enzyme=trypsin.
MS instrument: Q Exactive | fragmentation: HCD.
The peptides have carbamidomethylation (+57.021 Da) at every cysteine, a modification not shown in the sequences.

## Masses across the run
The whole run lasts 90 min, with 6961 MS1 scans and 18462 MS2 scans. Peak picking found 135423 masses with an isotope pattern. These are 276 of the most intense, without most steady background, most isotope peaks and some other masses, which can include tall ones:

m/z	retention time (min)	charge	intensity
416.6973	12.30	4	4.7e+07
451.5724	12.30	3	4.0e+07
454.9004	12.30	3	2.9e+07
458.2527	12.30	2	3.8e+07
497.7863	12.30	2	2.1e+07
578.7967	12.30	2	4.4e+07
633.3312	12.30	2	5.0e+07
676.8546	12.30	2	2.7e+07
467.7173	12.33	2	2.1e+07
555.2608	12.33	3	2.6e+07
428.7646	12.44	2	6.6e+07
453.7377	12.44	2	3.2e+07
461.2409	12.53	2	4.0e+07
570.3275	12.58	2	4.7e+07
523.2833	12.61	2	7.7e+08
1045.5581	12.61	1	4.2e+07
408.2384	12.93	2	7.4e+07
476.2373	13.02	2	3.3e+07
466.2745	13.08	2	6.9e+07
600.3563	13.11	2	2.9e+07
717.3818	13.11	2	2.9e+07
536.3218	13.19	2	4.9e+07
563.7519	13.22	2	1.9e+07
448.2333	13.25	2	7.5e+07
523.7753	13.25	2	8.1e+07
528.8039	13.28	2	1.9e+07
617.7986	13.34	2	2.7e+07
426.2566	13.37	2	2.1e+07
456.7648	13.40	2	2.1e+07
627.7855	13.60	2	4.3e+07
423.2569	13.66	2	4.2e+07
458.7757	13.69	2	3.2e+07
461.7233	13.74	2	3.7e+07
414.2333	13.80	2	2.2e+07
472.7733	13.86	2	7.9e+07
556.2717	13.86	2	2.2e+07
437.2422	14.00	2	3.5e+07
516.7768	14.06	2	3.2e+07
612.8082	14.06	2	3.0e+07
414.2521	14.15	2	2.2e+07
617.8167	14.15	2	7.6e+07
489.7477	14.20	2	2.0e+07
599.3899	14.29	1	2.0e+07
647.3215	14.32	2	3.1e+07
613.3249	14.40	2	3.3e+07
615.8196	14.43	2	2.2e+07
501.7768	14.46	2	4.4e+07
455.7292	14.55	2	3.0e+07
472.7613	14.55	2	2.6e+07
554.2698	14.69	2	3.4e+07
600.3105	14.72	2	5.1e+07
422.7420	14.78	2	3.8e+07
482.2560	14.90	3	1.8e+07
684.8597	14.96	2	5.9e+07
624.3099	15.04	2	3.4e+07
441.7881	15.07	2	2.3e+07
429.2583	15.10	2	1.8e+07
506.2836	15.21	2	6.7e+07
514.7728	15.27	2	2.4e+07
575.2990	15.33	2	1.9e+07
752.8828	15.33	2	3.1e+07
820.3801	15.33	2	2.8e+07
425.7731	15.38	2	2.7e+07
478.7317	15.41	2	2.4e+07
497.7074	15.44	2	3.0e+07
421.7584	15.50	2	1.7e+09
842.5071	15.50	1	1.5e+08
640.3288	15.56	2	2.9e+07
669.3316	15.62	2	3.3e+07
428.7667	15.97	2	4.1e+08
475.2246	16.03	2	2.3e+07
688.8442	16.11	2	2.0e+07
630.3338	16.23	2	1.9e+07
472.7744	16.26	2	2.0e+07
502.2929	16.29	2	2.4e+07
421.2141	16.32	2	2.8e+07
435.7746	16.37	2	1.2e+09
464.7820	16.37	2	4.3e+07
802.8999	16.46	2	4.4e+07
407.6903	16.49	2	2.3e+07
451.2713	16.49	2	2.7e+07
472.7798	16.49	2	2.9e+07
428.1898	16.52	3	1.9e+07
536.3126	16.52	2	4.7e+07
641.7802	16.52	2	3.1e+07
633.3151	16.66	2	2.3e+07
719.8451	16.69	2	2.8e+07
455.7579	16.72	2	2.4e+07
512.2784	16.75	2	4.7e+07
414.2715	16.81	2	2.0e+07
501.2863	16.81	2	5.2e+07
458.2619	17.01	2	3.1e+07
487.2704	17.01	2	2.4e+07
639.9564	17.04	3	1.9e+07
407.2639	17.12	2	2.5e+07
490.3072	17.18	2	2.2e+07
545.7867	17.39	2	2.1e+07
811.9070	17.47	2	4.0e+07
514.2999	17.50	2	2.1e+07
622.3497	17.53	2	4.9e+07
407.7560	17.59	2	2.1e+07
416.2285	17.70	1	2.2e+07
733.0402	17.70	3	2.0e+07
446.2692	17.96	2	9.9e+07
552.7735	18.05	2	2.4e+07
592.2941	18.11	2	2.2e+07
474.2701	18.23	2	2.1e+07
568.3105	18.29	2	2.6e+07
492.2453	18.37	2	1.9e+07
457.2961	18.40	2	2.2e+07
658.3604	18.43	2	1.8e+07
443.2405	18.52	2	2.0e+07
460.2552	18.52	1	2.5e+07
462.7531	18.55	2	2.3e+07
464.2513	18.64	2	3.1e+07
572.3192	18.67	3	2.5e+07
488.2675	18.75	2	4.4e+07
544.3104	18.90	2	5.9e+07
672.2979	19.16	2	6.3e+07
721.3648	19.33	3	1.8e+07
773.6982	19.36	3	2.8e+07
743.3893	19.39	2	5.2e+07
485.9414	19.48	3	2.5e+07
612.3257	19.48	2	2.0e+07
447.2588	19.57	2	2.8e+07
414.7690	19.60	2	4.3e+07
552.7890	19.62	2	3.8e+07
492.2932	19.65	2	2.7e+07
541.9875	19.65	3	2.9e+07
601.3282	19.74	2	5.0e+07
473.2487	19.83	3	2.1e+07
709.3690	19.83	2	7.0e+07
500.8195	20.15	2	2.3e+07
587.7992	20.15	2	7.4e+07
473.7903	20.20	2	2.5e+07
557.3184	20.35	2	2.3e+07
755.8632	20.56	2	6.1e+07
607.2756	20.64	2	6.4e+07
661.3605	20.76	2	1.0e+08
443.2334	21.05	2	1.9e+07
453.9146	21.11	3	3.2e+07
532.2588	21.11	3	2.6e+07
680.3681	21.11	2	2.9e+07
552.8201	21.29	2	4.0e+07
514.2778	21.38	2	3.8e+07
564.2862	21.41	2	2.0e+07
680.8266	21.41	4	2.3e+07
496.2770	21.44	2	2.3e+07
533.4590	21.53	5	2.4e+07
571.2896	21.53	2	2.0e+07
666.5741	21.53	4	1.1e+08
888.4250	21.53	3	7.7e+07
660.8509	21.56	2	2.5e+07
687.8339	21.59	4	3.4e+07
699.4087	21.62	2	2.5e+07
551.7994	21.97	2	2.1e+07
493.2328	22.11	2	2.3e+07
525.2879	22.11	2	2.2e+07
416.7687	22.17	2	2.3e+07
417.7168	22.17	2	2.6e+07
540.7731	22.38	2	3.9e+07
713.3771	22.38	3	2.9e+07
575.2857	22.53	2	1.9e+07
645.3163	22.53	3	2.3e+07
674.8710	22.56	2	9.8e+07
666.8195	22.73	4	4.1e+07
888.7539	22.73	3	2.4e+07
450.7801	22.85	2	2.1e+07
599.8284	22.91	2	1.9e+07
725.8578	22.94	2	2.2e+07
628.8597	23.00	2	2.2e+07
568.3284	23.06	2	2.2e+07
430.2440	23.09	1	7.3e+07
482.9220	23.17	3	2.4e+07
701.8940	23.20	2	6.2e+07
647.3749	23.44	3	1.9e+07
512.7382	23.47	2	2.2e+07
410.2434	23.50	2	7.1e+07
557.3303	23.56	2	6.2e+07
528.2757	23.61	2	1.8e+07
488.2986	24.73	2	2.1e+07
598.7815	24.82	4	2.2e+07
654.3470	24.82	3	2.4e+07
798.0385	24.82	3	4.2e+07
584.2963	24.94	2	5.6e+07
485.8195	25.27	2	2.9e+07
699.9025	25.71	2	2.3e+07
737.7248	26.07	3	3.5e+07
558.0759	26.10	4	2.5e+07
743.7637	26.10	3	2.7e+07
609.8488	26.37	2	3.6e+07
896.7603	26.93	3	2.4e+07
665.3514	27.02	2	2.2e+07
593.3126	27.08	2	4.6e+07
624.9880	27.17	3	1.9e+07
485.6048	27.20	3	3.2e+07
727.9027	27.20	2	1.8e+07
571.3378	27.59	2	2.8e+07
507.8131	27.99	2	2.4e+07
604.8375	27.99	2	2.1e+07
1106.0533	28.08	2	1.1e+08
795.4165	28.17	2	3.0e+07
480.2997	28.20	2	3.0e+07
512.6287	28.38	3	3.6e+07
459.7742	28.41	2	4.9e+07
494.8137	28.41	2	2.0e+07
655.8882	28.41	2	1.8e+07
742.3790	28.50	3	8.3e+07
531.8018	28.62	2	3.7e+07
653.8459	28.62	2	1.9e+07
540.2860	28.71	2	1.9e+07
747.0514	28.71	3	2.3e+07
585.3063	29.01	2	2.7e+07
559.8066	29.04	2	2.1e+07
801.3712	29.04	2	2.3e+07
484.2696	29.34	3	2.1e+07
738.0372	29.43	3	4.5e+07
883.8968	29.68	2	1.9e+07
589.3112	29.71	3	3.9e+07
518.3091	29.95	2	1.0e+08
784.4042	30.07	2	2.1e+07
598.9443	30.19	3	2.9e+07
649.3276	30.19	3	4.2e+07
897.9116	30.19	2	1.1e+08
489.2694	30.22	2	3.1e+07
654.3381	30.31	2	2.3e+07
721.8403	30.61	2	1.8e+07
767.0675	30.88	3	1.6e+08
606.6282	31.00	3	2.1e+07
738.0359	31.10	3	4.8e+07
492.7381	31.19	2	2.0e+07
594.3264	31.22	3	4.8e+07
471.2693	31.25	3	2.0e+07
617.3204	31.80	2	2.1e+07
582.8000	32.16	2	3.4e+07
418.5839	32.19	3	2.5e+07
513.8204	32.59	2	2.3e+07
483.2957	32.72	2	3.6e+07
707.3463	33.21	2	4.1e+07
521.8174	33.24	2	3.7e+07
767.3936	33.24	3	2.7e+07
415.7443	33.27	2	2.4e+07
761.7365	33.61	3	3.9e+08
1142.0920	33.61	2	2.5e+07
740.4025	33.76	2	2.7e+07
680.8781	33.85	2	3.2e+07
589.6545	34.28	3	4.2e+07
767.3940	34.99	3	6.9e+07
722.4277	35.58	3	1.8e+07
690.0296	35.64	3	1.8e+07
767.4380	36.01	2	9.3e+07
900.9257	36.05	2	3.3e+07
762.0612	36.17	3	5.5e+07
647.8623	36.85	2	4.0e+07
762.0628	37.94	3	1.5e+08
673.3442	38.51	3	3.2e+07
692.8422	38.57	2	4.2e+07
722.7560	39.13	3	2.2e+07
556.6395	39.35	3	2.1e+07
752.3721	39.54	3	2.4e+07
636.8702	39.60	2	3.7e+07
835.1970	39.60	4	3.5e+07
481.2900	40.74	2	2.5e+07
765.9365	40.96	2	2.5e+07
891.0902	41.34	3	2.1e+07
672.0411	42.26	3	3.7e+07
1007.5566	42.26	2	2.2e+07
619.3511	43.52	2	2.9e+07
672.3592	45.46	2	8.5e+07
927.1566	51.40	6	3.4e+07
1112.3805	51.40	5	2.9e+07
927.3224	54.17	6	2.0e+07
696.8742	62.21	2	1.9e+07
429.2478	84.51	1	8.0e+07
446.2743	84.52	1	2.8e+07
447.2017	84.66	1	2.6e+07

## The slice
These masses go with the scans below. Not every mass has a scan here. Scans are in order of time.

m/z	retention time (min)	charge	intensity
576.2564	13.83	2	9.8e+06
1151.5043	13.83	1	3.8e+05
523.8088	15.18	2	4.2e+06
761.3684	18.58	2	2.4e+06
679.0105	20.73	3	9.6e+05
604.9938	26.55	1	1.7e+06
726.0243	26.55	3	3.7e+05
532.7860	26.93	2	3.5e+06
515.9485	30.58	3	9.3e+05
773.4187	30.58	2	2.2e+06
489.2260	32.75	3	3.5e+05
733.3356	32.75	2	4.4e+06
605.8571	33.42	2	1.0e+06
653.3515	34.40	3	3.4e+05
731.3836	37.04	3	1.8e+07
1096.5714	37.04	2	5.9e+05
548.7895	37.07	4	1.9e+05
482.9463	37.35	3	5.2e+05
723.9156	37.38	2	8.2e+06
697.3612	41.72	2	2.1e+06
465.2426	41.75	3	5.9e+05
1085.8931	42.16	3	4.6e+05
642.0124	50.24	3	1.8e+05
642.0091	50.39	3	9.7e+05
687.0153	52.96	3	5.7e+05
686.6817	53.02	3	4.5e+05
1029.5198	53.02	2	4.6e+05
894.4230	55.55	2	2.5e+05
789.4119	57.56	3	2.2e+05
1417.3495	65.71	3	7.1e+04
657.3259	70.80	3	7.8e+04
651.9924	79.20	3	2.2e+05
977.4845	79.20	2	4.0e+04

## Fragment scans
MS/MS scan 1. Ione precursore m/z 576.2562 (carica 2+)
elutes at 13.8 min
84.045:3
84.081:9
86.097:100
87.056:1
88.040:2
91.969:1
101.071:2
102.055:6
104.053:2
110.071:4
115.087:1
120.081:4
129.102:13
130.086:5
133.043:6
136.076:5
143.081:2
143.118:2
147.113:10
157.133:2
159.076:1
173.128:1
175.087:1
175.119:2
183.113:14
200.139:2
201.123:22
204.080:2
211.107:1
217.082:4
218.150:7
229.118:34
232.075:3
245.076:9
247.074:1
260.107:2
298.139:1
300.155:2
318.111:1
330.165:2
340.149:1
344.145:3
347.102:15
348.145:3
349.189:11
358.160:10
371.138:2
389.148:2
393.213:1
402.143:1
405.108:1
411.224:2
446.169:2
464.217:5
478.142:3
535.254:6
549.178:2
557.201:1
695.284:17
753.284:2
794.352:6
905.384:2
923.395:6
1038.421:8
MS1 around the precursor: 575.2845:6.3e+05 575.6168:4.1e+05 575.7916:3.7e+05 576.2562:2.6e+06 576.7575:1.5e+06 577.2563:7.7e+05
Leading candidate: IDEVCADMAK
Match probability: 99%
Assigned peaks:
  84.045 E-H2O immonium
  84.081 K-NH3 immonium
  86.097 L/I immonium
  88.040 D immonium
  102.055 E immonium
  104.053 M immonium
  129.102 y1-H2O
  130.086 y1-NH3
  133.043 C(cam) immonium
  147.113 y1
  200.139 y2-H2O
  201.123 a2
  204.080 int CA-CO
  211.107 b2-H2O
  217.082 int DE-CO
  218.150 y2
  229.118 b2
  232.075 int CA
  245.076 int DE
  247.074 int DM
  260.107 int VC
  318.111 int ADM
  330.165 a3
  340.149 b3-H2O
  344.145 int DEV
  347.102 int CAD
  348.145 y6^2+
  349.189 y3
  358.160 b3
  371.138 int EVC-H2O
  389.148 int EVC
  446.169 int VCAD
  464.217 y4
  478.142 int CADM
  535.254 y5
  695.284 y6
  794.352 y7
  905.384 y8-H2O
  923.395 y8
  1038.421 y9

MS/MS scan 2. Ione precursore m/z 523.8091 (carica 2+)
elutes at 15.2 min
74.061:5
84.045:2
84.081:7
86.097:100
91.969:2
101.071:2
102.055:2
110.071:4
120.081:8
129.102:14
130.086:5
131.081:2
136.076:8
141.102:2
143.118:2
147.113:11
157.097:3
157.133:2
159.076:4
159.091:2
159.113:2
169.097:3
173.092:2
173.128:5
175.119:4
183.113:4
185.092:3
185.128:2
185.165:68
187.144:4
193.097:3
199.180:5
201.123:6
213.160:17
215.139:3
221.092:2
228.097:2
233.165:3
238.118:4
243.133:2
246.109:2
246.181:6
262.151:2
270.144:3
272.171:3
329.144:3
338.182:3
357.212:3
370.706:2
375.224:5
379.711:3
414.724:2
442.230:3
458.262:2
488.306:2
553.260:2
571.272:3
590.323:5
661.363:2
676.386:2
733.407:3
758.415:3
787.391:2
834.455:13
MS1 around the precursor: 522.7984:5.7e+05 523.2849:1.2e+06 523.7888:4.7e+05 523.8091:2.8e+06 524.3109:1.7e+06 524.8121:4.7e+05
Leading candidate: LVTGSTIEVK
Match probability: 99%
Assigned peaks:
  74.061 T immonium
  84.045 E-H2O immonium
  84.081 K-NH3 immonium
  86.097 L/I immonium
  102.055 E immonium
  129.102 y1-H2O
  130.086 y1-NH3
  131.081 int TG-CO
  147.113 y1
  159.076 int TG
  173.128 int VT-CO
  183.113 int VT-H2O
  185.165 a2
  187.144 int TI-CO
  201.123 int VT
  213.160 b2
  215.139 int TI
  228.097 int TGS-H2O
  243.133 int IE
  246.109 int TGS
  246.181 y2
  357.212 y3-H2O
  375.224 y3
  458.262 b5
  488.306 y4
  676.386 y6
  733.407 y7
  834.455 y8

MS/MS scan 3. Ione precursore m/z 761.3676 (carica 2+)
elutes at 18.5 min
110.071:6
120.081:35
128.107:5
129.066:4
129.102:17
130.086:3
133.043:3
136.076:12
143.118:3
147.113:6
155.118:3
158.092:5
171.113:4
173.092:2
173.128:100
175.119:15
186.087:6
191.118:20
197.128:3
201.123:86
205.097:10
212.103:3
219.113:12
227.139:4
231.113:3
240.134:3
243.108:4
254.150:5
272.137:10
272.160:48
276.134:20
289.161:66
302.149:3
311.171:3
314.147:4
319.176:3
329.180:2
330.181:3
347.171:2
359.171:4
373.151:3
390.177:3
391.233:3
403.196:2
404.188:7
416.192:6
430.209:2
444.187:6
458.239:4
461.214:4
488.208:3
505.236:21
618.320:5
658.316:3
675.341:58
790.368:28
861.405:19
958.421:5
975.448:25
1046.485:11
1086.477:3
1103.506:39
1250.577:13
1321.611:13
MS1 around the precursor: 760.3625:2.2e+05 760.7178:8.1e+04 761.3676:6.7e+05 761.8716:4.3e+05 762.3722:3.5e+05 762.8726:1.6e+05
Leading candidate: unidentified

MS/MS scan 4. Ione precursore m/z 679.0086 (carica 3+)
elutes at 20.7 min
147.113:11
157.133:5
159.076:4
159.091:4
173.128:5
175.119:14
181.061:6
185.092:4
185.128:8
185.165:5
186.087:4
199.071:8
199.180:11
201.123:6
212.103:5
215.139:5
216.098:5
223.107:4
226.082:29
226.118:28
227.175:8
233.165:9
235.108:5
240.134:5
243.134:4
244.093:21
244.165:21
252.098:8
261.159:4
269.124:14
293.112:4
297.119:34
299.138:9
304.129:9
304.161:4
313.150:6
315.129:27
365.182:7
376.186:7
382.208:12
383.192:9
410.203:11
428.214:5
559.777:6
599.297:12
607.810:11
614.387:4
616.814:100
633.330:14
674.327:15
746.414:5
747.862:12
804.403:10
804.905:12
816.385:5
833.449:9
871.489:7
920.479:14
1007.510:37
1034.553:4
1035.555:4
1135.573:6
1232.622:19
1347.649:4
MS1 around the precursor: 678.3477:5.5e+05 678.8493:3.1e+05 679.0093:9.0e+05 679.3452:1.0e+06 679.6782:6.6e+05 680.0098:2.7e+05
Leading candidate: ENALLFDPQSSSISNKER
Match probability: 99%
Assigned peaks:
  157.133 int AL-CO
  173.128 int SI-CO
  175.119 y1
  185.128 int AL
  186.087 int NA
  199.180 int LL-CO
  201.123 int SI
  216.098 a2
  226.082 b2-H2O
  226.118 int PQ
  227.175 int LL
  233.165 int LF-CO
  244.093 b2
  261.159 int LF
  297.119 b3-H2O
  304.161 y2
  313.150 int PQS
  315.129 b3
  376.186 int LFD
  410.203 b4-H2O
  428.214 b4
  559.777 y10-NH3^2+
  607.810 y11-H2O^2+
  616.814 y11^2+
  633.330 y5
  674.327 y12^2+
  746.414 y6
  747.862 y13^2+
  804.403 y14^2+
  804.905 y14^2+ iso1
  833.449 y7
  920.479 y8
  1007.510 y9
  1135.573 y10
  1232.622 y11
  1347.649 y12

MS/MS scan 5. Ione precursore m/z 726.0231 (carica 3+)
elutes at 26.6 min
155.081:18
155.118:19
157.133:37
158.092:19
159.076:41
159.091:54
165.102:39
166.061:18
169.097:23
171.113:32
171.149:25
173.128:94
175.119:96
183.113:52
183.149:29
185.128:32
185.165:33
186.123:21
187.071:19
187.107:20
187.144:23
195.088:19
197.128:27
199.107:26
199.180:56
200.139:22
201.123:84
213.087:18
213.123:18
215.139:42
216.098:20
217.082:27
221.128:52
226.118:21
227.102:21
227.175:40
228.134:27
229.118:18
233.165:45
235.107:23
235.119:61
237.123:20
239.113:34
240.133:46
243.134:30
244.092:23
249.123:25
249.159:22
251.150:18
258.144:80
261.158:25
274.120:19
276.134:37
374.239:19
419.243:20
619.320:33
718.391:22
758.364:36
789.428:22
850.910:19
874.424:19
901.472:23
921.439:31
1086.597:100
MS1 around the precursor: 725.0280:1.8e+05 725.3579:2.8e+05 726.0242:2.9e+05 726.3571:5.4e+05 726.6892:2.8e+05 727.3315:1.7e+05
Leading candidate: VTFQM(ox)NDTHPTVAVAELMR
Match probability: 90%
Assigned peaks:
  158.092 y1-NH3
  173.128 a2
  175.119 y1
  183.113 b2-H2O
  201.123 b2
  419.243 y3
  619.320 y5
  718.391 y6
  789.428 y7
  850.910 y15^2+
  1086.597 y10

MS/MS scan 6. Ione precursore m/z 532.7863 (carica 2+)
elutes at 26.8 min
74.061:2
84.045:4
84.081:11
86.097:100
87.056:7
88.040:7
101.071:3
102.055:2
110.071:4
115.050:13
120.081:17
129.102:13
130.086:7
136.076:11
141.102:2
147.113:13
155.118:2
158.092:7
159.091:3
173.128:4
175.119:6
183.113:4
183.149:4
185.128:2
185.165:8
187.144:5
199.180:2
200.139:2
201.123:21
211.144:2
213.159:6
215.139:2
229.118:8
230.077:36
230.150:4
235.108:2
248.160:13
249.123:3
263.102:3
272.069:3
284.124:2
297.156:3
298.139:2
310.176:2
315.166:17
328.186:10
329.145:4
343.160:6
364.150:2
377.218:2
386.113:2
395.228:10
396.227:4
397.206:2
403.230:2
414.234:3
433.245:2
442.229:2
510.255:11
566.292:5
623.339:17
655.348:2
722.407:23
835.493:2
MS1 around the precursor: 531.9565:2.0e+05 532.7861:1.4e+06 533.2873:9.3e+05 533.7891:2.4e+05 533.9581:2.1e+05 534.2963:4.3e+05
Leading candidate: GGDIVIDFTK
Match probability: 99%
Assigned peaks:
  74.061 T immonium
  84.081 K-NH3 immonium
  86.097 L/I immonium
  87.056 a2
  88.040 D immonium
  115.050 b2
  120.081 F immonium
  129.102 y1-H2O
  130.086 y1-NH3
  147.113 y1
  185.165 int IV-CO
  201.123 int DI-CO
  213.159 int IV
  229.118 int DI
  230.077 b3
  230.150 y2-H2O
  235.108 int DF-CO
  248.160 y2
  249.123 int FT
  263.102 int DF
  315.166 a4
  328.186 int DIV
  343.160 b4
  364.150 int DFT
  377.218 y3-H2O
  395.228 y3
  414.234 a5
  442.229 b5
  510.255 y4
  623.339 y5
  722.407 y6
  835.493 y7

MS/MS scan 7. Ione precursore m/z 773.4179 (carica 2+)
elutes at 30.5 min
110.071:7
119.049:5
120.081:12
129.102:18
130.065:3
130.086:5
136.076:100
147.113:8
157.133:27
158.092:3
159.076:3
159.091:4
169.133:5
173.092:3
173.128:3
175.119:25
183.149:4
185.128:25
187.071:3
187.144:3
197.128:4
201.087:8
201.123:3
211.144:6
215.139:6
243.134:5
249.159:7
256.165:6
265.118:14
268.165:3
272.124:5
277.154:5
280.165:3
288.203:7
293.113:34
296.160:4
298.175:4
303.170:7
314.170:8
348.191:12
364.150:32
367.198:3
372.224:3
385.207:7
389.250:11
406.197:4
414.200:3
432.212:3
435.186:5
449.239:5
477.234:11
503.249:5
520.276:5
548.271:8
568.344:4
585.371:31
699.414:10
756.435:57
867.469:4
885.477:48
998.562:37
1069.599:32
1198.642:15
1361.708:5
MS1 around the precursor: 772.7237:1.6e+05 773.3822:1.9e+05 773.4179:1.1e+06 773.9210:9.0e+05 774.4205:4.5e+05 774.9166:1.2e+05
Leading candidate: ALYEALEGNPVTIR
Match probability: 99%
Assigned peaks:
  136.076 Y immonium
  157.133 a2
  158.092 y1-NH3
  159.076 int EG-CO
  169.133 int PV-CO
  173.092 int EA-CO
  173.128 int VT-CO
  175.119 y1
  185.128 b2
  187.071 int EG
  187.144 int TI-CO
  197.128 int PV
  201.087 int EA
  201.123 int VT
  215.139 int TI
  243.134 int LE
  249.159 int LY-CO
  265.118 int YE-CO
  277.154 int LY
  280.165 int PVT-H2O
  288.203 y2
  293.113 int YE
  296.160 int EAL-H2O
  298.175 int PVT
  314.170 int EAL
  348.191 b3
  364.150 int YEA
  372.224 y3-NH3
  389.250 y3
  406.197 int LYE
  414.200 int LEGN
  449.239 a4
  477.234 b4
  520.276 a5
  548.271 b5
  568.344 y5-NH3
  585.371 y5
  699.414 y6
  756.435 y7
  867.469 y8-H2O
  885.477 y8
  998.562 y9
  1069.599 y10
  1198.642 y11
  1361.708 y12

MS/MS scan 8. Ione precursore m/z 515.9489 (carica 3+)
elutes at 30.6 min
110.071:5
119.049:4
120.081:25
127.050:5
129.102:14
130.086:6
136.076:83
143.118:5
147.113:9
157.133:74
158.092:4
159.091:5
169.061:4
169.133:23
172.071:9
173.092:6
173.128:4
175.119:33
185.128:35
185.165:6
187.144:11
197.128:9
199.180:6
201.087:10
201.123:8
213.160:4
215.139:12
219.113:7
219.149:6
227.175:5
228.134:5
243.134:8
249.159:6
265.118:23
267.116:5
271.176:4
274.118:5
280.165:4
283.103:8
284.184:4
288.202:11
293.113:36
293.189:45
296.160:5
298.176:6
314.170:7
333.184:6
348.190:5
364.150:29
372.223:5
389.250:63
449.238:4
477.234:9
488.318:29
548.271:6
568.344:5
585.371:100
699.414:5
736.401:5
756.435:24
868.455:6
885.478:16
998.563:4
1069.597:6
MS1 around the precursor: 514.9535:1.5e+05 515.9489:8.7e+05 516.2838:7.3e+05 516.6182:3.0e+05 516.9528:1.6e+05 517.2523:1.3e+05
The same neutral mass as scan 7, at another charge and at about the same time. Shared peaks include scan 7's y2, y3, y5, y6, y7, y8, y9 and y10.
Leading candidate: ALYEALEGNPVTIR
Match probability: 99%
Assigned peaks:
  136.076 Y immonium
  157.133 a2
  158.092 y1-NH3
  169.133 int PV-CO
  172.071 int GN
  173.092 int EA-CO
  173.128 int VT-CO
  175.119 y1
  185.128 b2
  187.144 int TI-CO
  197.128 int PV
  201.087 int EA
  201.123 int VT
  215.139 int TI
  243.134 int LE
  265.118 int YE-CO
  271.176 y2-NH3
  280.165 int PVT-H2O
  284.184 y5-H2O^2+
  288.202 y2
  293.113 int YE
  293.189 y5^2+
  296.160 int EAL-H2O
  298.176 int PVT
  314.170 int EAL
  348.190 b3
  364.150 int YEA
  372.223 y3-NH3
  389.250 y3
  449.238 a4
  477.234 b4
  488.318 y4
  548.271 b5
  568.344 y5-NH3
  585.371 y5
  699.414 y6
  756.435 y7
  868.455 y8-NH3
  885.478 y8
  998.563 y9
  1069.597 y10

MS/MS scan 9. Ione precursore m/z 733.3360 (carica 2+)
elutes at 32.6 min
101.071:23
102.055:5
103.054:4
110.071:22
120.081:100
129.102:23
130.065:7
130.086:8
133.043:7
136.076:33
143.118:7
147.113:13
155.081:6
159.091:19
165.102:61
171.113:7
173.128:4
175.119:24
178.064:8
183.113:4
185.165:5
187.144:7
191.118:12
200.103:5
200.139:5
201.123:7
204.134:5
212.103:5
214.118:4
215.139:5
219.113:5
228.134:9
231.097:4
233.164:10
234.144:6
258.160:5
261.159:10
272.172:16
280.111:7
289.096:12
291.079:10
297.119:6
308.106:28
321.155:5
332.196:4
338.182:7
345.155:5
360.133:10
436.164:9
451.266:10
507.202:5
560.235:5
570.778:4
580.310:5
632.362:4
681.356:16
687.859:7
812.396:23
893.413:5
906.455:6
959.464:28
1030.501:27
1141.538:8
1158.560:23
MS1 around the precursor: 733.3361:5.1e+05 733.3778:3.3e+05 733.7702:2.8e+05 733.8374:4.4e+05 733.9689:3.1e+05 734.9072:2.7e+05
Leading candidate: FCQAFMTELYR
Match probability: 99%
Assigned peaks:
  101.071 Q immonium
  102.055 E immonium
  120.081 F immonium
  133.043 C(cam) immonium
  136.076 Y immonium
  175.119 y1
  191.118 int AF-CO
  200.103 int QA
  219.113 int AF
  231.097 int TE
  280.111 a2
  289.096 int CQ
  308.106 b2
  321.155 y2-NH3
  338.182 y2
  360.133 int CQA
  436.164 b3
  451.266 y3
  507.202 b4
  570.778 y9-H2O^2+
  580.310 y4
  681.356 y5
  812.396 y6
  959.464 y7
  1030.501 y8
  1141.538 y9-NH3
  1158.560 y9

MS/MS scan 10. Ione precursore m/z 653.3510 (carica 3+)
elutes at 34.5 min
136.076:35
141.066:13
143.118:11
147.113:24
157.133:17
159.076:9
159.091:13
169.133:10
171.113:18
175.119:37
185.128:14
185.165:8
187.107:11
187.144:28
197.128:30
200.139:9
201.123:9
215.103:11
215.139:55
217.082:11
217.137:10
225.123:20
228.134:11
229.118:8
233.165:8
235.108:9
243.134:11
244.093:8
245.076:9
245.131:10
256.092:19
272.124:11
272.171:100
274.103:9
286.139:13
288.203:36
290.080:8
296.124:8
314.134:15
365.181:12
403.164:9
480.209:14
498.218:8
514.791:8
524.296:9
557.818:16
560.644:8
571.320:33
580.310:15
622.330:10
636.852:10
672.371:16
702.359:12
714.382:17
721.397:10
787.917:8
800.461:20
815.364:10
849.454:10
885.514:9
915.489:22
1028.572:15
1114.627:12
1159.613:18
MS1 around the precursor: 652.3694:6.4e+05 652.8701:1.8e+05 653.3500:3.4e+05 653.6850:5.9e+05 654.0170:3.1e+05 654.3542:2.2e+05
Leading candidate: ELGTDVAIMLDTKGPEIR
Match probability: 99%
Assigned peaks:
  175.119 y1
  215.139 a2
  225.123 b2-H2O
  243.134 b2
  256.092 int GTD-H2O
  274.103 int GTD
  286.139 int DVA
  288.203 y2
  498.218 b5-H2O
  514.791 y9^2+
  571.320 y5
  580.310 y10^2+
  636.852 y11^2+
  672.371 y12^2+
  800.461 y7
  849.454 y16-H2O^2+
  915.489 y8
  1028.572 y9
  1159.613 y10

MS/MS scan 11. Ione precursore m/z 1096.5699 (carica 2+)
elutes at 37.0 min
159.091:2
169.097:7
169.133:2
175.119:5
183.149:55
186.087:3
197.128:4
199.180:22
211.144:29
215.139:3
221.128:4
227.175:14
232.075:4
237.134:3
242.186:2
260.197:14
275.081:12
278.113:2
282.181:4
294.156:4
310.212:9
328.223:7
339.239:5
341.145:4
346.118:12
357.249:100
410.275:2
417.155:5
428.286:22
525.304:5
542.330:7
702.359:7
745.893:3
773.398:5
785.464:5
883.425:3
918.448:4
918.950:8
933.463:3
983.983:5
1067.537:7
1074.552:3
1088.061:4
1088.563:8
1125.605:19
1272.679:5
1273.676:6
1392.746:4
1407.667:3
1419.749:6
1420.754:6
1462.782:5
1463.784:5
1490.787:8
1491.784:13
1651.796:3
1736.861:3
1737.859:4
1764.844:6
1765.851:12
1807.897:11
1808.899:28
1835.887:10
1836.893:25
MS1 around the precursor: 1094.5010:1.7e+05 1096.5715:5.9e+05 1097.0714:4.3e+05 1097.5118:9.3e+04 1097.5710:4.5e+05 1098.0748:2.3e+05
Leading candidate: IITFGPRPQDFFACNAPIK
Match probability: 99%
Assigned peaks:
  169.097 int AP
  183.149 int PI-CO
  186.087 int NA
  197.128 int IT-H2O
  199.180 a2
  211.144 int PI
  215.139 int IT
  227.175 b2
  232.075 int AC
  242.186 y2-H2O
  260.197 y2
  275.081 int CN
  282.181 int API
  310.212 b3-H2O
  328.223 b3
  339.239 y3-H2O
  341.145 int PQD
  346.118 int ACN
  357.249 y3
  410.275 y4-H2O
  417.155 int ACNA
  428.286 y4
  525.304 y5-NH3
  542.330 y5
  702.359 y6
  745.893 b13^2+
  773.398 y7
  785.464 b7
  918.448 b16^2+
  918.950 b16^2+ iso1
  1067.537 y9
  1088.061 precursor-NH3^2+
  1088.563 precursor-NH3^2+ iso1
  1125.605 b10
  1272.679 b11
  1273.676 b11 iso1
  1407.667 y12
  1419.749 b12
  1420.754 b12 iso1
  1462.782 a13
  1463.784 a13 iso1
  1490.787 b13
  1491.784 b13 iso1
  1736.861 a15
  1737.859 a15 iso1
  1764.844 b15
  1765.851 b15 iso1
  1807.897 a16
  1835.887 b16

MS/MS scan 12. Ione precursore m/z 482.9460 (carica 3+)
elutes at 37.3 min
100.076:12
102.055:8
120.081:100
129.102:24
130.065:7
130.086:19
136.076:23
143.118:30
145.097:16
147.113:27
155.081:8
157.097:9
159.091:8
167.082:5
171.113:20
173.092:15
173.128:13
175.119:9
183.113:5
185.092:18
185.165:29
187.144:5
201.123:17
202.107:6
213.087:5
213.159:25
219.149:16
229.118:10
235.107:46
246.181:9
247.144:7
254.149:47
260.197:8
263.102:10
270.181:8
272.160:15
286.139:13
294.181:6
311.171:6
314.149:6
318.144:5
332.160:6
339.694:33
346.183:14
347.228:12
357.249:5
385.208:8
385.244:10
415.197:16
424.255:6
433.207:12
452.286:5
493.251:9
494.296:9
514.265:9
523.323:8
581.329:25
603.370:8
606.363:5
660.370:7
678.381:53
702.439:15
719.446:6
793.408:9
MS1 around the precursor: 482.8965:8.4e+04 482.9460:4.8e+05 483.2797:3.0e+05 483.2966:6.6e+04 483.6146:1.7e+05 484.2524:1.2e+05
Leading candidate: ATVLVGLDPSFTVK
Match probability: 99%
Assigned peaks:
  120.081 F immonium
  129.102 y1-H2O
  130.086 y1-NH3
  143.118 int GL-CO
  145.097 a2
  147.113 y1
  155.081 b2-H2O
  157.097 int VG
  167.082 int PS-H2O
  171.113 int GL
  173.092 b2
  173.128 int TV-CO
  183.113 int TV-H2O
  185.092 int PS
  185.165 int VL-CO
  201.123 int TV
  213.087 int DP
  213.159 int VL
  229.118 int LD
  235.107 int SF
  246.181 y2
  254.149 b3-H2O
  270.181 int LVG
  272.160 b3
  286.139 int GLD
  314.149 int PSF-H2O
  332.160 int PSF
  339.694 y6^2+
  347.228 y3
  357.249 a4
  385.208 int VGLD
  385.244 b4
  433.207 int PSFT
  494.296 y4
  523.323 b6-H2O
  581.329 y5
  660.370 y6-H2O
  678.381 y6
  793.408 y7

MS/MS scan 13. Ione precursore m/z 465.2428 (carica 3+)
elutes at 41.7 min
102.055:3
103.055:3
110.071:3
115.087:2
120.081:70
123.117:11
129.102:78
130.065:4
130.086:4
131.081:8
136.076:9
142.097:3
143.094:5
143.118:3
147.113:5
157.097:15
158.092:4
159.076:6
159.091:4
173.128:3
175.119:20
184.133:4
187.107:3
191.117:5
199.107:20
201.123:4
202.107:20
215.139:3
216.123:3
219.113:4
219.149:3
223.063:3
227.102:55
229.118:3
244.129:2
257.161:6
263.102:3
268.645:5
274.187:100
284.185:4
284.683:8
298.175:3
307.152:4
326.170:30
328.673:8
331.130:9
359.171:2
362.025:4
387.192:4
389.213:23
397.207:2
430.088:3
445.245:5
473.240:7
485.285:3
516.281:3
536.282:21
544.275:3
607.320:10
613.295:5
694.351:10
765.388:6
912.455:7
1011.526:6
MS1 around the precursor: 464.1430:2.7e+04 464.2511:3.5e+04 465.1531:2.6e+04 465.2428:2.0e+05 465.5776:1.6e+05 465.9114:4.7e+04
Leading candidate: GVPEVFASAFDVR
Match probability: 99%
Assigned peaks:
  102.055 E immonium
  120.081 F immonium
  129.102 a2
  131.081 int AS-CO
  157.097 b2
  158.092 y1-NH3
  159.076 int AS
  175.119 y1
  191.117 int FA-CO
  199.107 int PE-CO
  201.123 int EV-CO
  219.113 int FA
  227.102 int PE
  229.118 int EV
  257.161 y2-NH3
  263.102 int FD
  268.645 y4^2+
  274.187 y2
  326.170 int VPE
  389.213 y3
  473.240 int PEVF
  536.282 y4
  544.275 int PEVFA
  607.320 y5
  694.351 y6
  765.388 y7
  912.455 y8
  1011.526 y9

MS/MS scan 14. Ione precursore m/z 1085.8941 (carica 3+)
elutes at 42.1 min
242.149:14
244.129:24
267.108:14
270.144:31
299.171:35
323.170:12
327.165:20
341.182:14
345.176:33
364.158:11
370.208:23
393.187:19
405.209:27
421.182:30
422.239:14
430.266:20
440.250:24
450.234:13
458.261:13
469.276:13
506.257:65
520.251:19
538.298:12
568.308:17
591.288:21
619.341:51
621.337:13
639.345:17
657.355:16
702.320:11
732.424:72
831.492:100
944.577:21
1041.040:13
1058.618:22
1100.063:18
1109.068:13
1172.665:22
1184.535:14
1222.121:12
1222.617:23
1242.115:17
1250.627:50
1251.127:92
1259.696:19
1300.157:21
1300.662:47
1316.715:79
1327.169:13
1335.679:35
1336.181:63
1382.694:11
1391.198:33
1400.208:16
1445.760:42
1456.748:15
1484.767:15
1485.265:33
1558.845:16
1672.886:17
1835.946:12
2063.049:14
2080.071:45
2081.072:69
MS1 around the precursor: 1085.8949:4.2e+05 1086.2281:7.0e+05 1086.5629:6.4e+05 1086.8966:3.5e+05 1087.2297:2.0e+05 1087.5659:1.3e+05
Leading candidate: TSVGLQAVGPEHPFYNLEGSNNIVLLTTER
Match probability: 99%
Assigned peaks:
  242.149 int LQ
  244.129 int SVG
  267.108 int EH
  270.144 b3-H2O
  299.171 int GLQ
  327.165 b4-H2O
  345.176 b4
  370.208 int GLQA
  405.209 y3
  421.182 int GPEH
  430.266 a5
  440.250 b5-H2O
  458.261 b5
  506.257 y4
  568.308 b6-H2O
  619.341 y5
  639.345 b7-H2O
  657.355 b7
  732.424 y6
  831.492 y7
  944.577 y8
  1058.618 y9
  1100.063 y19-H2O^2+
  1109.068 y19^2+
  1172.665 y10
  1222.121 y21^2+
  1222.617 y21^2+ iso1
  1242.115 y22-NH3^2+
  1250.627 y22^2+
  1251.127 y22^2+ iso1
  1259.696 y11
  1300.157 y23^2+
  1300.662 y23^2+ iso1
  1316.715 y12
  1327.169 y24-NH3^2+
  1335.679 y24^2+
  1336.181 y24^2+ iso1
  1391.198 y25-NH3^2+
  1445.760 y13
  1484.767 y27^2+
  1485.265 y27^2+ iso1
  1558.845 y14
  1672.886 y15
  1835.946 y16
  2063.049 y18-NH3
  2080.071 y18
  2081.072 y18 iso1

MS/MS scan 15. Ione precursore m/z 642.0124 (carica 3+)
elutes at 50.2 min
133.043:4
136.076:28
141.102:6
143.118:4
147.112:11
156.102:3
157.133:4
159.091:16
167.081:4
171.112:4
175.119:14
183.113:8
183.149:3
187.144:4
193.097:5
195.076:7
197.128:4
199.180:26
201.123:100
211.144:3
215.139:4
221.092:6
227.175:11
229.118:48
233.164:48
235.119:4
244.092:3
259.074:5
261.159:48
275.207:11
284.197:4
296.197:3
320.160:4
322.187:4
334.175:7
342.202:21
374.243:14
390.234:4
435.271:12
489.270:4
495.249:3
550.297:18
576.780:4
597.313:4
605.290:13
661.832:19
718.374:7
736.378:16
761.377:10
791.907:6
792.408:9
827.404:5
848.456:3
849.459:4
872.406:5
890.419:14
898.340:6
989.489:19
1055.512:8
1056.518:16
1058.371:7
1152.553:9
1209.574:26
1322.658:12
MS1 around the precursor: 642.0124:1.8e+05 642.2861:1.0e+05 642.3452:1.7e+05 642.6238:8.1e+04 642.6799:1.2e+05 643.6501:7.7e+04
Leading candidate: DLIFLLGYVENEQDKK
Match probability: 45%
Lower-ranked matches: DLIFILGYVENEQDKK (prob. 45%)
Mass alone cannot separate the I and L versions.
Assigned peaks, assuming the first:
  136.076 Y immonium
  143.118 int LG-CO
  147.112 y1
  171.112 int LG
  193.097 int GY-CO
  199.180 int LI-CO
  201.123 a2
  221.092 int GY
  227.175 int LI
  229.118 b2
  233.164 int IF-CO
  244.092 int EN
  261.159 int IF
  275.207 y2
  284.197 int LLG
  320.160 int GYV
  334.175 int LGY
  342.202 b3
  374.243 int LIF
  390.234 y3
  489.270 b4
  495.249 y8^2+
  576.780 y9^2+
  605.290 y10^2+
  661.832 y11^2+
  718.374 y12^2+
  761.377 y6
  791.907 y13^2+
  792.408 y13^2+ iso1
  848.456 y14^2+
  872.406 y7-H2O
  890.419 y7
  989.489 y8
  1152.553 y9
  1209.574 y10
  1322.658 y11

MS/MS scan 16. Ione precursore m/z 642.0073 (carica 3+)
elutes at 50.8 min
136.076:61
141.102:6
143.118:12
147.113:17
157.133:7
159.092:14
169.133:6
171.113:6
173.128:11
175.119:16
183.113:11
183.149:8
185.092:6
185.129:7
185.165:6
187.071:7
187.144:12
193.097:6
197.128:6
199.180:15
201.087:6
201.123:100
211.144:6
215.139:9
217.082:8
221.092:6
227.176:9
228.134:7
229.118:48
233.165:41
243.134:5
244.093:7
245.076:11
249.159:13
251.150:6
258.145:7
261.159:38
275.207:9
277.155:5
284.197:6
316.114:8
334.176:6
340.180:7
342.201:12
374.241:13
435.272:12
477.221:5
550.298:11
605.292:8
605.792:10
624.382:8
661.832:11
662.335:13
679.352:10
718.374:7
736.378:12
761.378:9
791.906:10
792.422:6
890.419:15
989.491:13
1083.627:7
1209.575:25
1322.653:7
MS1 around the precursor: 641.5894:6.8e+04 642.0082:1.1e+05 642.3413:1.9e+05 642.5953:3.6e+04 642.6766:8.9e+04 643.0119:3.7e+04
Leading candidate: DLIFLLGYVENEQDKK
Match probability: 50%
Lower-ranked matches: DLIFILGYVENEQDKK (prob. 50%)
Mass alone cannot separate the I and L versions.
Assigned peaks, assuming the first:
  136.076 Y immonium
  143.118 int LG-CO
  147.113 y1
  171.113 int LG
  193.097 int GY-CO
  199.180 int LI-CO
  201.123 a2
  221.092 int GY
  227.176 int LI
  229.118 b2
  233.165 int IF-CO
  244.093 int EN
  261.159 int IF
  275.207 y2
  284.197 int LLG
  334.176 int LGY
  342.201 b3
  374.241 int LIF
  605.292 y10^2+
  605.792 y10^2+ iso1
  661.832 y11^2+
  662.335 y11^2+ iso1
  718.374 y12^2+
  761.378 y6
  791.906 y13^2+
  890.419 y7
  989.491 y8
  1209.575 y10
  1322.653 y11

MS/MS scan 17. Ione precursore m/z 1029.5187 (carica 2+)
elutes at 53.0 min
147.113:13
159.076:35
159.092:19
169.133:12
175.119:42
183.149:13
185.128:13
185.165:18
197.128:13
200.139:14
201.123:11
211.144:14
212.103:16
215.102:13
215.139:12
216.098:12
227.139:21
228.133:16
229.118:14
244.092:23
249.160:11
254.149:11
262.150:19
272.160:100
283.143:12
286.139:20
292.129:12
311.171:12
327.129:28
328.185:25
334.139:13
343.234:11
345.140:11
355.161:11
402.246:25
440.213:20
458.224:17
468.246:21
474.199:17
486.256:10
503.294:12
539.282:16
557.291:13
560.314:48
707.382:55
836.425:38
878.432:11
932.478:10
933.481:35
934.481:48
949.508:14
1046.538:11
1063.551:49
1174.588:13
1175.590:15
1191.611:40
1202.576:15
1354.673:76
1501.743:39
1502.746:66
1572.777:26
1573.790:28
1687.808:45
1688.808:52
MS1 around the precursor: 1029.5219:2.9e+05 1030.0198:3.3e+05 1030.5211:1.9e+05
Leading candidate: SALVDAFYQNLEFGTGGLR
Match probability: 99%
Assigned peaks:
  159.076 b2
  175.119 y1
  185.128 int AL
  200.139 int NL-CO
  215.102 int VD
  216.098 int GTG
  228.133 int NL
  254.149 b3-H2O
  272.160 b3
  286.139 int VDA
  292.129 int YQ
  328.185 int LVD
  334.139 int DAF
  402.246 y4
  468.246 b5-H2O
  486.256 b5
  503.294 y5
  539.282 b6-H2O
  557.291 b6
  560.314 y6
  707.382 y7
  836.425 y8
  932.478 y9-NH3
  949.508 y9
  1063.551 y10
  1174.588 y11-NH3
  1175.590 y11-NH3 iso1
  1191.611 y11
  1354.673 y12
  1501.743 y13
  1502.746 y13 iso1
  1572.777 y14
  1573.790 y14 iso1
  1687.808 y15
  1688.808 y15 iso1

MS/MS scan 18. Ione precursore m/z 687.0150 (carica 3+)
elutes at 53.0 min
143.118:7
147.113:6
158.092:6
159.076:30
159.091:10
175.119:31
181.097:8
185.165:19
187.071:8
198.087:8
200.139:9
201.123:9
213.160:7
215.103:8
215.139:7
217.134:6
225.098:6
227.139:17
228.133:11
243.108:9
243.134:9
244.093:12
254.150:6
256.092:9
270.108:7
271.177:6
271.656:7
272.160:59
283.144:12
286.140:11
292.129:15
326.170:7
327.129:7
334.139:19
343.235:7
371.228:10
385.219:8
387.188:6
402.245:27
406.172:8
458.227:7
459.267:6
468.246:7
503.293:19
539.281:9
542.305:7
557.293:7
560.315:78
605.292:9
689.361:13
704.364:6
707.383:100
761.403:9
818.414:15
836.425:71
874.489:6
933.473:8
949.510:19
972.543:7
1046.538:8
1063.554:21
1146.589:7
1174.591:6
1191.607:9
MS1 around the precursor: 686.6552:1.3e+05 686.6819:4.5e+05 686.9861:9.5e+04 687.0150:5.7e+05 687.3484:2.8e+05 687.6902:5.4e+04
Leading candidate: SALVDAFYQNLEFGTGGLR as its M+1 isotope
Match probability: 99%
Assigned peaks:
  158.092 y1-NH3
  159.076 b2
  175.119 y1
  185.165 int LV-CO
  187.071 int DA
  200.139 int NL-CO
  213.160 int LV
  215.103 int VD
  215.139 int LE-CO
  228.133 int NL
  243.108 int QN
  243.134 int LE
  254.150 b3-H2O
  271.177 y2-NH3
  271.656 y6-H2O^2+
  272.160 b3
  286.140 int VDA
  292.129 int YQ
  334.139 int DAF
  343.235 a4
  371.228 b4
  385.219 y4-NH3
  402.245 y4
  406.172 int YQN
  468.246 b5-H2O
  503.293 y5
  539.281 b6-H2O
  542.305 y6-H2O
  557.293 b6
  560.315 y6
  704.364 b7
  707.383 y7
  818.414 y8-H2O
  836.425 y8
  949.510 y9
  1063.554 y10
  1174.591 y11-NH3
  1191.607 y11

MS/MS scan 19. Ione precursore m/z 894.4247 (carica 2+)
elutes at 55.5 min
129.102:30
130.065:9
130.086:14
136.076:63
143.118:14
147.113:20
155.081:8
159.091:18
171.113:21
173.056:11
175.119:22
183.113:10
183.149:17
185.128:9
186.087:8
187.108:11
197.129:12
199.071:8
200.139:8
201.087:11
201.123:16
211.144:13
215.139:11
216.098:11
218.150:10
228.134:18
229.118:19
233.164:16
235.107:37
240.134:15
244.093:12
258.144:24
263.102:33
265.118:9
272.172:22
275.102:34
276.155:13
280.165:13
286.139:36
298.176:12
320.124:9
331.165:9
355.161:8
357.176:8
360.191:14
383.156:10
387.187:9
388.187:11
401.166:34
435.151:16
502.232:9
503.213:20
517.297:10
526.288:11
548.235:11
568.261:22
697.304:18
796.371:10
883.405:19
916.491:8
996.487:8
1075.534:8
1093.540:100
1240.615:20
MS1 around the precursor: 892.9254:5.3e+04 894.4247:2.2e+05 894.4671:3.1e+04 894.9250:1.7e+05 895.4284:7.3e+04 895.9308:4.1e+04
Leading candidate: DGIDFFPLSVEYEEK
Match probability: 99%
Assigned peaks:
  129.102 y1-H2O
  130.086 y1-NH3
  136.076 Y immonium
  143.118 int GI-CO
  147.113 y1
  171.113 int GI
  173.056 b2
  183.113 int LS-H2O
  183.149 int PL-CO
  187.108 int SV
  201.123 int LS
  211.144 int PL
  229.118 int ID
  235.107 int DF-CO
  258.144 a3
  263.102 int DF
  276.155 y2
  280.165 int PLS-H2O
  286.139 b3
  298.176 int PLS
  383.156 b4-H2O
  387.187 y3-H2O
  401.166 b4
  526.288 int PLSVE
  548.235 b5
  568.261 y4
  697.304 y5
  796.371 y6
  883.405 y7
  996.487 y8
  1075.534 y9-H2O
  1093.540 y9
  1240.615 y10

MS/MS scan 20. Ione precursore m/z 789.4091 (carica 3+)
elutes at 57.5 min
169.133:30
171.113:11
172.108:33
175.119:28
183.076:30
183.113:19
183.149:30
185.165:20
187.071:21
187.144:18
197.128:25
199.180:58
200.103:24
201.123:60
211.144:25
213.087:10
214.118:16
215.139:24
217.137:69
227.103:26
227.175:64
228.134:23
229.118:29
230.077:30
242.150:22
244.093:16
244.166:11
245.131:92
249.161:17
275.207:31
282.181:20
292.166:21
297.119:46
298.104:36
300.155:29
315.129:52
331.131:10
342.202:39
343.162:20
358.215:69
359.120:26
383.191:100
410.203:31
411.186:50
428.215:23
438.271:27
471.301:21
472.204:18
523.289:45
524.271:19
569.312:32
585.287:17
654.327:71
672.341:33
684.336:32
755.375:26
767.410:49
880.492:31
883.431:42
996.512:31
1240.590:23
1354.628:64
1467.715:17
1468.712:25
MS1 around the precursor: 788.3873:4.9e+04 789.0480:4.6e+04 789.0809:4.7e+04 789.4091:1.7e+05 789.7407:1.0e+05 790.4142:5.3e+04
Leading candidate: QADIIMILINDELQADMYKK as its M+1 isotope
Match probability: 99%
Assigned peaks:
  172.108 a2
  183.076 b2-NH3
  187.071 int AD
  199.180 int II-CO
  200.103 b2
  201.123 int DI-CO
  217.137 int IM-CO
  227.175 int II
  228.134 int IN
  229.118 int DI
  230.077 int ND
  242.150 int LQ
  245.131 int IM
  275.207 y2
  292.166 int YK
  297.119 b3-H2O
  298.104 b3-NH3
  300.155 int ADI
  315.129 b3
  342.202 int DII
  343.162 int IND
  358.215 int IIM
  359.120 int NDE
  410.203 b4-H2O
  411.186 b4-NH3
  428.215 b4
  438.271 y3
  471.301 int IIMI
  472.204 int INDE
  523.289 b5-H2O
  524.271 b5-NH3
  569.312 y4
  654.327 b6-H2O
  672.341 b6
  684.336 y5
  755.375 y6
  767.410 b7-H2O
  880.492 b8-H2O
  883.431 y7
  996.512 y8
  1240.590 y10
  1354.628 y11
  1467.715 y12
  1468.712 y12 iso1

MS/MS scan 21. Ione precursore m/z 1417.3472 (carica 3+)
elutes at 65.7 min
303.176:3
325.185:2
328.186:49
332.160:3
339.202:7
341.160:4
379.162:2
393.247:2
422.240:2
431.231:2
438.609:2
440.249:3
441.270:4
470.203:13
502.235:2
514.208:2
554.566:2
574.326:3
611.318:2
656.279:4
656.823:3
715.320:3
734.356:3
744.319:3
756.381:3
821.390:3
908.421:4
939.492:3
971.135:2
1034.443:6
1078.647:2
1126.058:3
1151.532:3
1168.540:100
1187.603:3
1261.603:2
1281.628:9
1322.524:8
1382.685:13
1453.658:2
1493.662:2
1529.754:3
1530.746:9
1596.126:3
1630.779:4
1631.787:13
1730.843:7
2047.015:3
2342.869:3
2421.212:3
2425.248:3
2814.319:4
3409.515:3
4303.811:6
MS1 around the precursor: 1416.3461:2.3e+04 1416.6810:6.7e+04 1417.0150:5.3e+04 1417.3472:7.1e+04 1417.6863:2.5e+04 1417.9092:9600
Leading candidate: DLVIPGWEWSYQCQPQITSTQVTFTIPYSSCGTIQR as its M+3 isotope
Match probability: 55%
Lower-ranked matches: DLVIPGWEWSYQCQ(deam)PQITSTQVTFTIPYSSCGTIQR as its M+2 isotope (prob. 10%); DLVIPGWEWSYQCQPQ(deam)ITSTQVTFTIPYSSCGTIQR as its M+2 isotope (prob. 5%); DLVIPGWEWSYQCQPQITSTQ(deam)VTFTIPYSSCGTIQR as its M+2 isotope (prob. 5%); something else (prob. 25%)
Either deamidation, or the instrument picked a heavier isotope.
Assigned peaks, assuming the first:
  303.176 y2
  328.186 b3
  339.202 int PQI
  341.160 int PGW
  379.162 int SYQ
  440.249 int PQIT
  441.270 b4
  470.203 int PGWE
  514.208 int QCQP
  574.326 y5
  656.279 int PGWEW
  734.356 y6
  756.381 y13-H2O^2+
  821.390 y7
  908.421 y8
  1151.532 y10-NH3
  1168.540 y10
  1281.628 y11
  1382.685 y12
  1529.754 y13
  1530.746 y13 iso1
  1630.779 y14
  1631.787 y14 iso1

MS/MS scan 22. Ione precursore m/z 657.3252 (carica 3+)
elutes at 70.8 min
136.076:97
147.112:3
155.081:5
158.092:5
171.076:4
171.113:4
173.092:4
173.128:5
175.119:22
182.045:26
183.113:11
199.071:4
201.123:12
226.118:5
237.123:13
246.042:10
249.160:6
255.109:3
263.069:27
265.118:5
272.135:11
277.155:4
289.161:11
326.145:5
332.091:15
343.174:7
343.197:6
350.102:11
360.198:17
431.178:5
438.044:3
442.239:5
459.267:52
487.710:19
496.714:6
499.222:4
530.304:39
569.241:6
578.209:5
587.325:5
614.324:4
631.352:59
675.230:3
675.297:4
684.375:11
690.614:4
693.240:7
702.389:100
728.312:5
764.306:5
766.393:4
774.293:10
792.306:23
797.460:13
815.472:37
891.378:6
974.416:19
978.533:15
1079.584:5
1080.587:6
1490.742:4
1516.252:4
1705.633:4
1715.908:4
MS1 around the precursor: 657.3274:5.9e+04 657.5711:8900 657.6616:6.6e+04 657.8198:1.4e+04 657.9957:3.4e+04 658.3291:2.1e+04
Leading candidate: DM(ox)SLDDVVTYIATAVANR
Match probability: 99%
Assigned peaks:
  136.076 Y immonium
  155.081 int AT-H2O
  158.092 y1-NH3
  171.113 int AV
  173.092 int AT
  173.128 int SL-CO
  175.119 y1
  183.113 int SL-H2O
  199.071 b2-CH4SO
  201.123 int SL
  237.123 int TY-CO
  249.160 int YI-CO
  263.069 b2
  265.118 int TY
  272.135 y2-NH3
  277.155 int YI
  289.161 y2
  332.091 b3-H2O
  343.174 y3-NH3
  343.197 int ATAV
  350.102 b3
  360.198 y3
  431.178 int SLDD
  442.239 y4-NH3
  459.267 y4
  530.304 y5
  578.209 b5
  614.324 y6-NH3
  631.352 y6
  675.230 b6-H2O
  684.375 y7-H2O
  693.240 b6
  702.389 y7
  728.312 b7-CH4SO
  774.293 b7-H2O
  792.306 b7
  797.460 y8-H2O
  815.472 y8
  891.378 b8
  974.416 b9-H2O
  978.533 y9
  1079.584 y10
  1080.587 y10 iso1
  1490.742 y14-NH3

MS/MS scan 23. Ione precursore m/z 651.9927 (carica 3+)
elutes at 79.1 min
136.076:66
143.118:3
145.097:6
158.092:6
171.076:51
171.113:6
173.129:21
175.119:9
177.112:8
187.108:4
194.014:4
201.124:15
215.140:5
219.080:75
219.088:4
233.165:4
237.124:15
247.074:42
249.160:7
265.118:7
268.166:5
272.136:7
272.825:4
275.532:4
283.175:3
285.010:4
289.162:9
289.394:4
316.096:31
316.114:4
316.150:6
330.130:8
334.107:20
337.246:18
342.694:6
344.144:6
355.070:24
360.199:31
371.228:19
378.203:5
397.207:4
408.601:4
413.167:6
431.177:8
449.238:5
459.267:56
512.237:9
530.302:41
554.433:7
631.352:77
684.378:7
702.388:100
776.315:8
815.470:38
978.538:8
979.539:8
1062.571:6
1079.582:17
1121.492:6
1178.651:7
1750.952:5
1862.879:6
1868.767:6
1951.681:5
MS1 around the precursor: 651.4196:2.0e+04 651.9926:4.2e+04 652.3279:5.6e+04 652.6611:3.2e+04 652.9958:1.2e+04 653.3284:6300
Against scan 22, this peptide measures about 16.00 Da lighter. Shared peaks include scan 22's y3, y4, y5, y6, y7, y8, y9 and y10. Moved by the same mass: scan 22's b2 to 247.074, b3 to 334.107, b7 to 776.315.
Leading candidate: DMSLDDVVTYIATAVANR
Match probability: 99%
Assigned peaks:
  136.076 Y immonium
  143.118 int AV-CO
  158.092 y1-NH3
  171.113 int AV
  173.129 int SL-CO
  175.119 y1
  201.124 int SL
  219.080 a2
  237.124 int TY-CO
  247.074 b2
  265.118 int TY
  272.136 y2-NH3
  289.162 y2
  316.096 b3-H2O
  316.150 int SLD
  330.130 int DDV
  334.107 b3
  342.694 y7-H2O^2+
  344.144 int LDD
  360.199 y3
  378.203 int TYI
  431.177 int SLDD
  449.238 int TYIA
  459.267 y4
  530.302 y5
  631.352 y6
  684.378 y7-H2O
  702.388 y7
  776.315 b7
  815.470 y8
  978.538 y9
  979.539 y9 iso1
  1079.582 y10
  1121.492 b10-H2O
  1178.651 y11

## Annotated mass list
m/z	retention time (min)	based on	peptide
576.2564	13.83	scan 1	IDEVCADMAK
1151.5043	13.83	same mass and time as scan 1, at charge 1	IDEVCADMAK
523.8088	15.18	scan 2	LVTGSTIEVK
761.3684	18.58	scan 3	unknown
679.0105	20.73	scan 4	ENALLFDPQSSSISNKER
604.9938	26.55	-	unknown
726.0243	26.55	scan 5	VTFQM(ox)NDTHPTVAVAELMR
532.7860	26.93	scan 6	GGDIVIDFTK
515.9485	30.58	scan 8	ALYEALEGNPVTIR
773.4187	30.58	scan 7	ALYEALEGNPVTIR
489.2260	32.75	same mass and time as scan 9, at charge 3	FCQAFMTELYR
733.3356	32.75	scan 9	FCQAFMTELYR
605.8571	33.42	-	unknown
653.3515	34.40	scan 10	ELGTDVAIMLDTKGPEIR
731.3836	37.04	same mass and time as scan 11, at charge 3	IITFGPRPQDFFACNAPIK
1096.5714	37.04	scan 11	IITFGPRPQDFFACNAPIK
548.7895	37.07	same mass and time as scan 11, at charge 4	IITFGPRPQDFFACNAPIK
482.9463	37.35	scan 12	ATVLVGLDPSFTVK
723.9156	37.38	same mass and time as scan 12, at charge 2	ATVLVGLDPSFTVK
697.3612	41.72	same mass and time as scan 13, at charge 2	GVPEVFASAFDVR
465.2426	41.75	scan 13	GVPEVFASAFDVR
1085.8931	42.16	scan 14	TSVGLQAVGPEHPFYNLEGSNNIVLLTTER
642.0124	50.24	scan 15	DLIFLLGYVENEQDKK (I or L uncertain)
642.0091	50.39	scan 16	DLIFLLGYVENEQDKK (I or L uncertain)
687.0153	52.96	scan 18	SALVDAFYQNLEFGTGGLR as its M+1 isotope
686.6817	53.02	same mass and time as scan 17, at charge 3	SALVDAFYQNLEFGTGGLR
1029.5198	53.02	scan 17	SALVDAFYQNLEFGTGGLR
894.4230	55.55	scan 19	DGIDFFPLSVEYEEK
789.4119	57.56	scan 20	QADIIMILINDELQADMYKK as its M+1 isotope
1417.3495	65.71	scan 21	DLVIPGWEWSYQCQPQITSTQVTFTIPYSSCGTIQR as its M+3 isotope (uncertain)
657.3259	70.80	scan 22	DM(ox)SLDDVVTYIATAVANR
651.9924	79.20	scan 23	DMSLDDVVTYIATAVANR
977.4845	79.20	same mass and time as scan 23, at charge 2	DMSLDDVVTYIATAVANR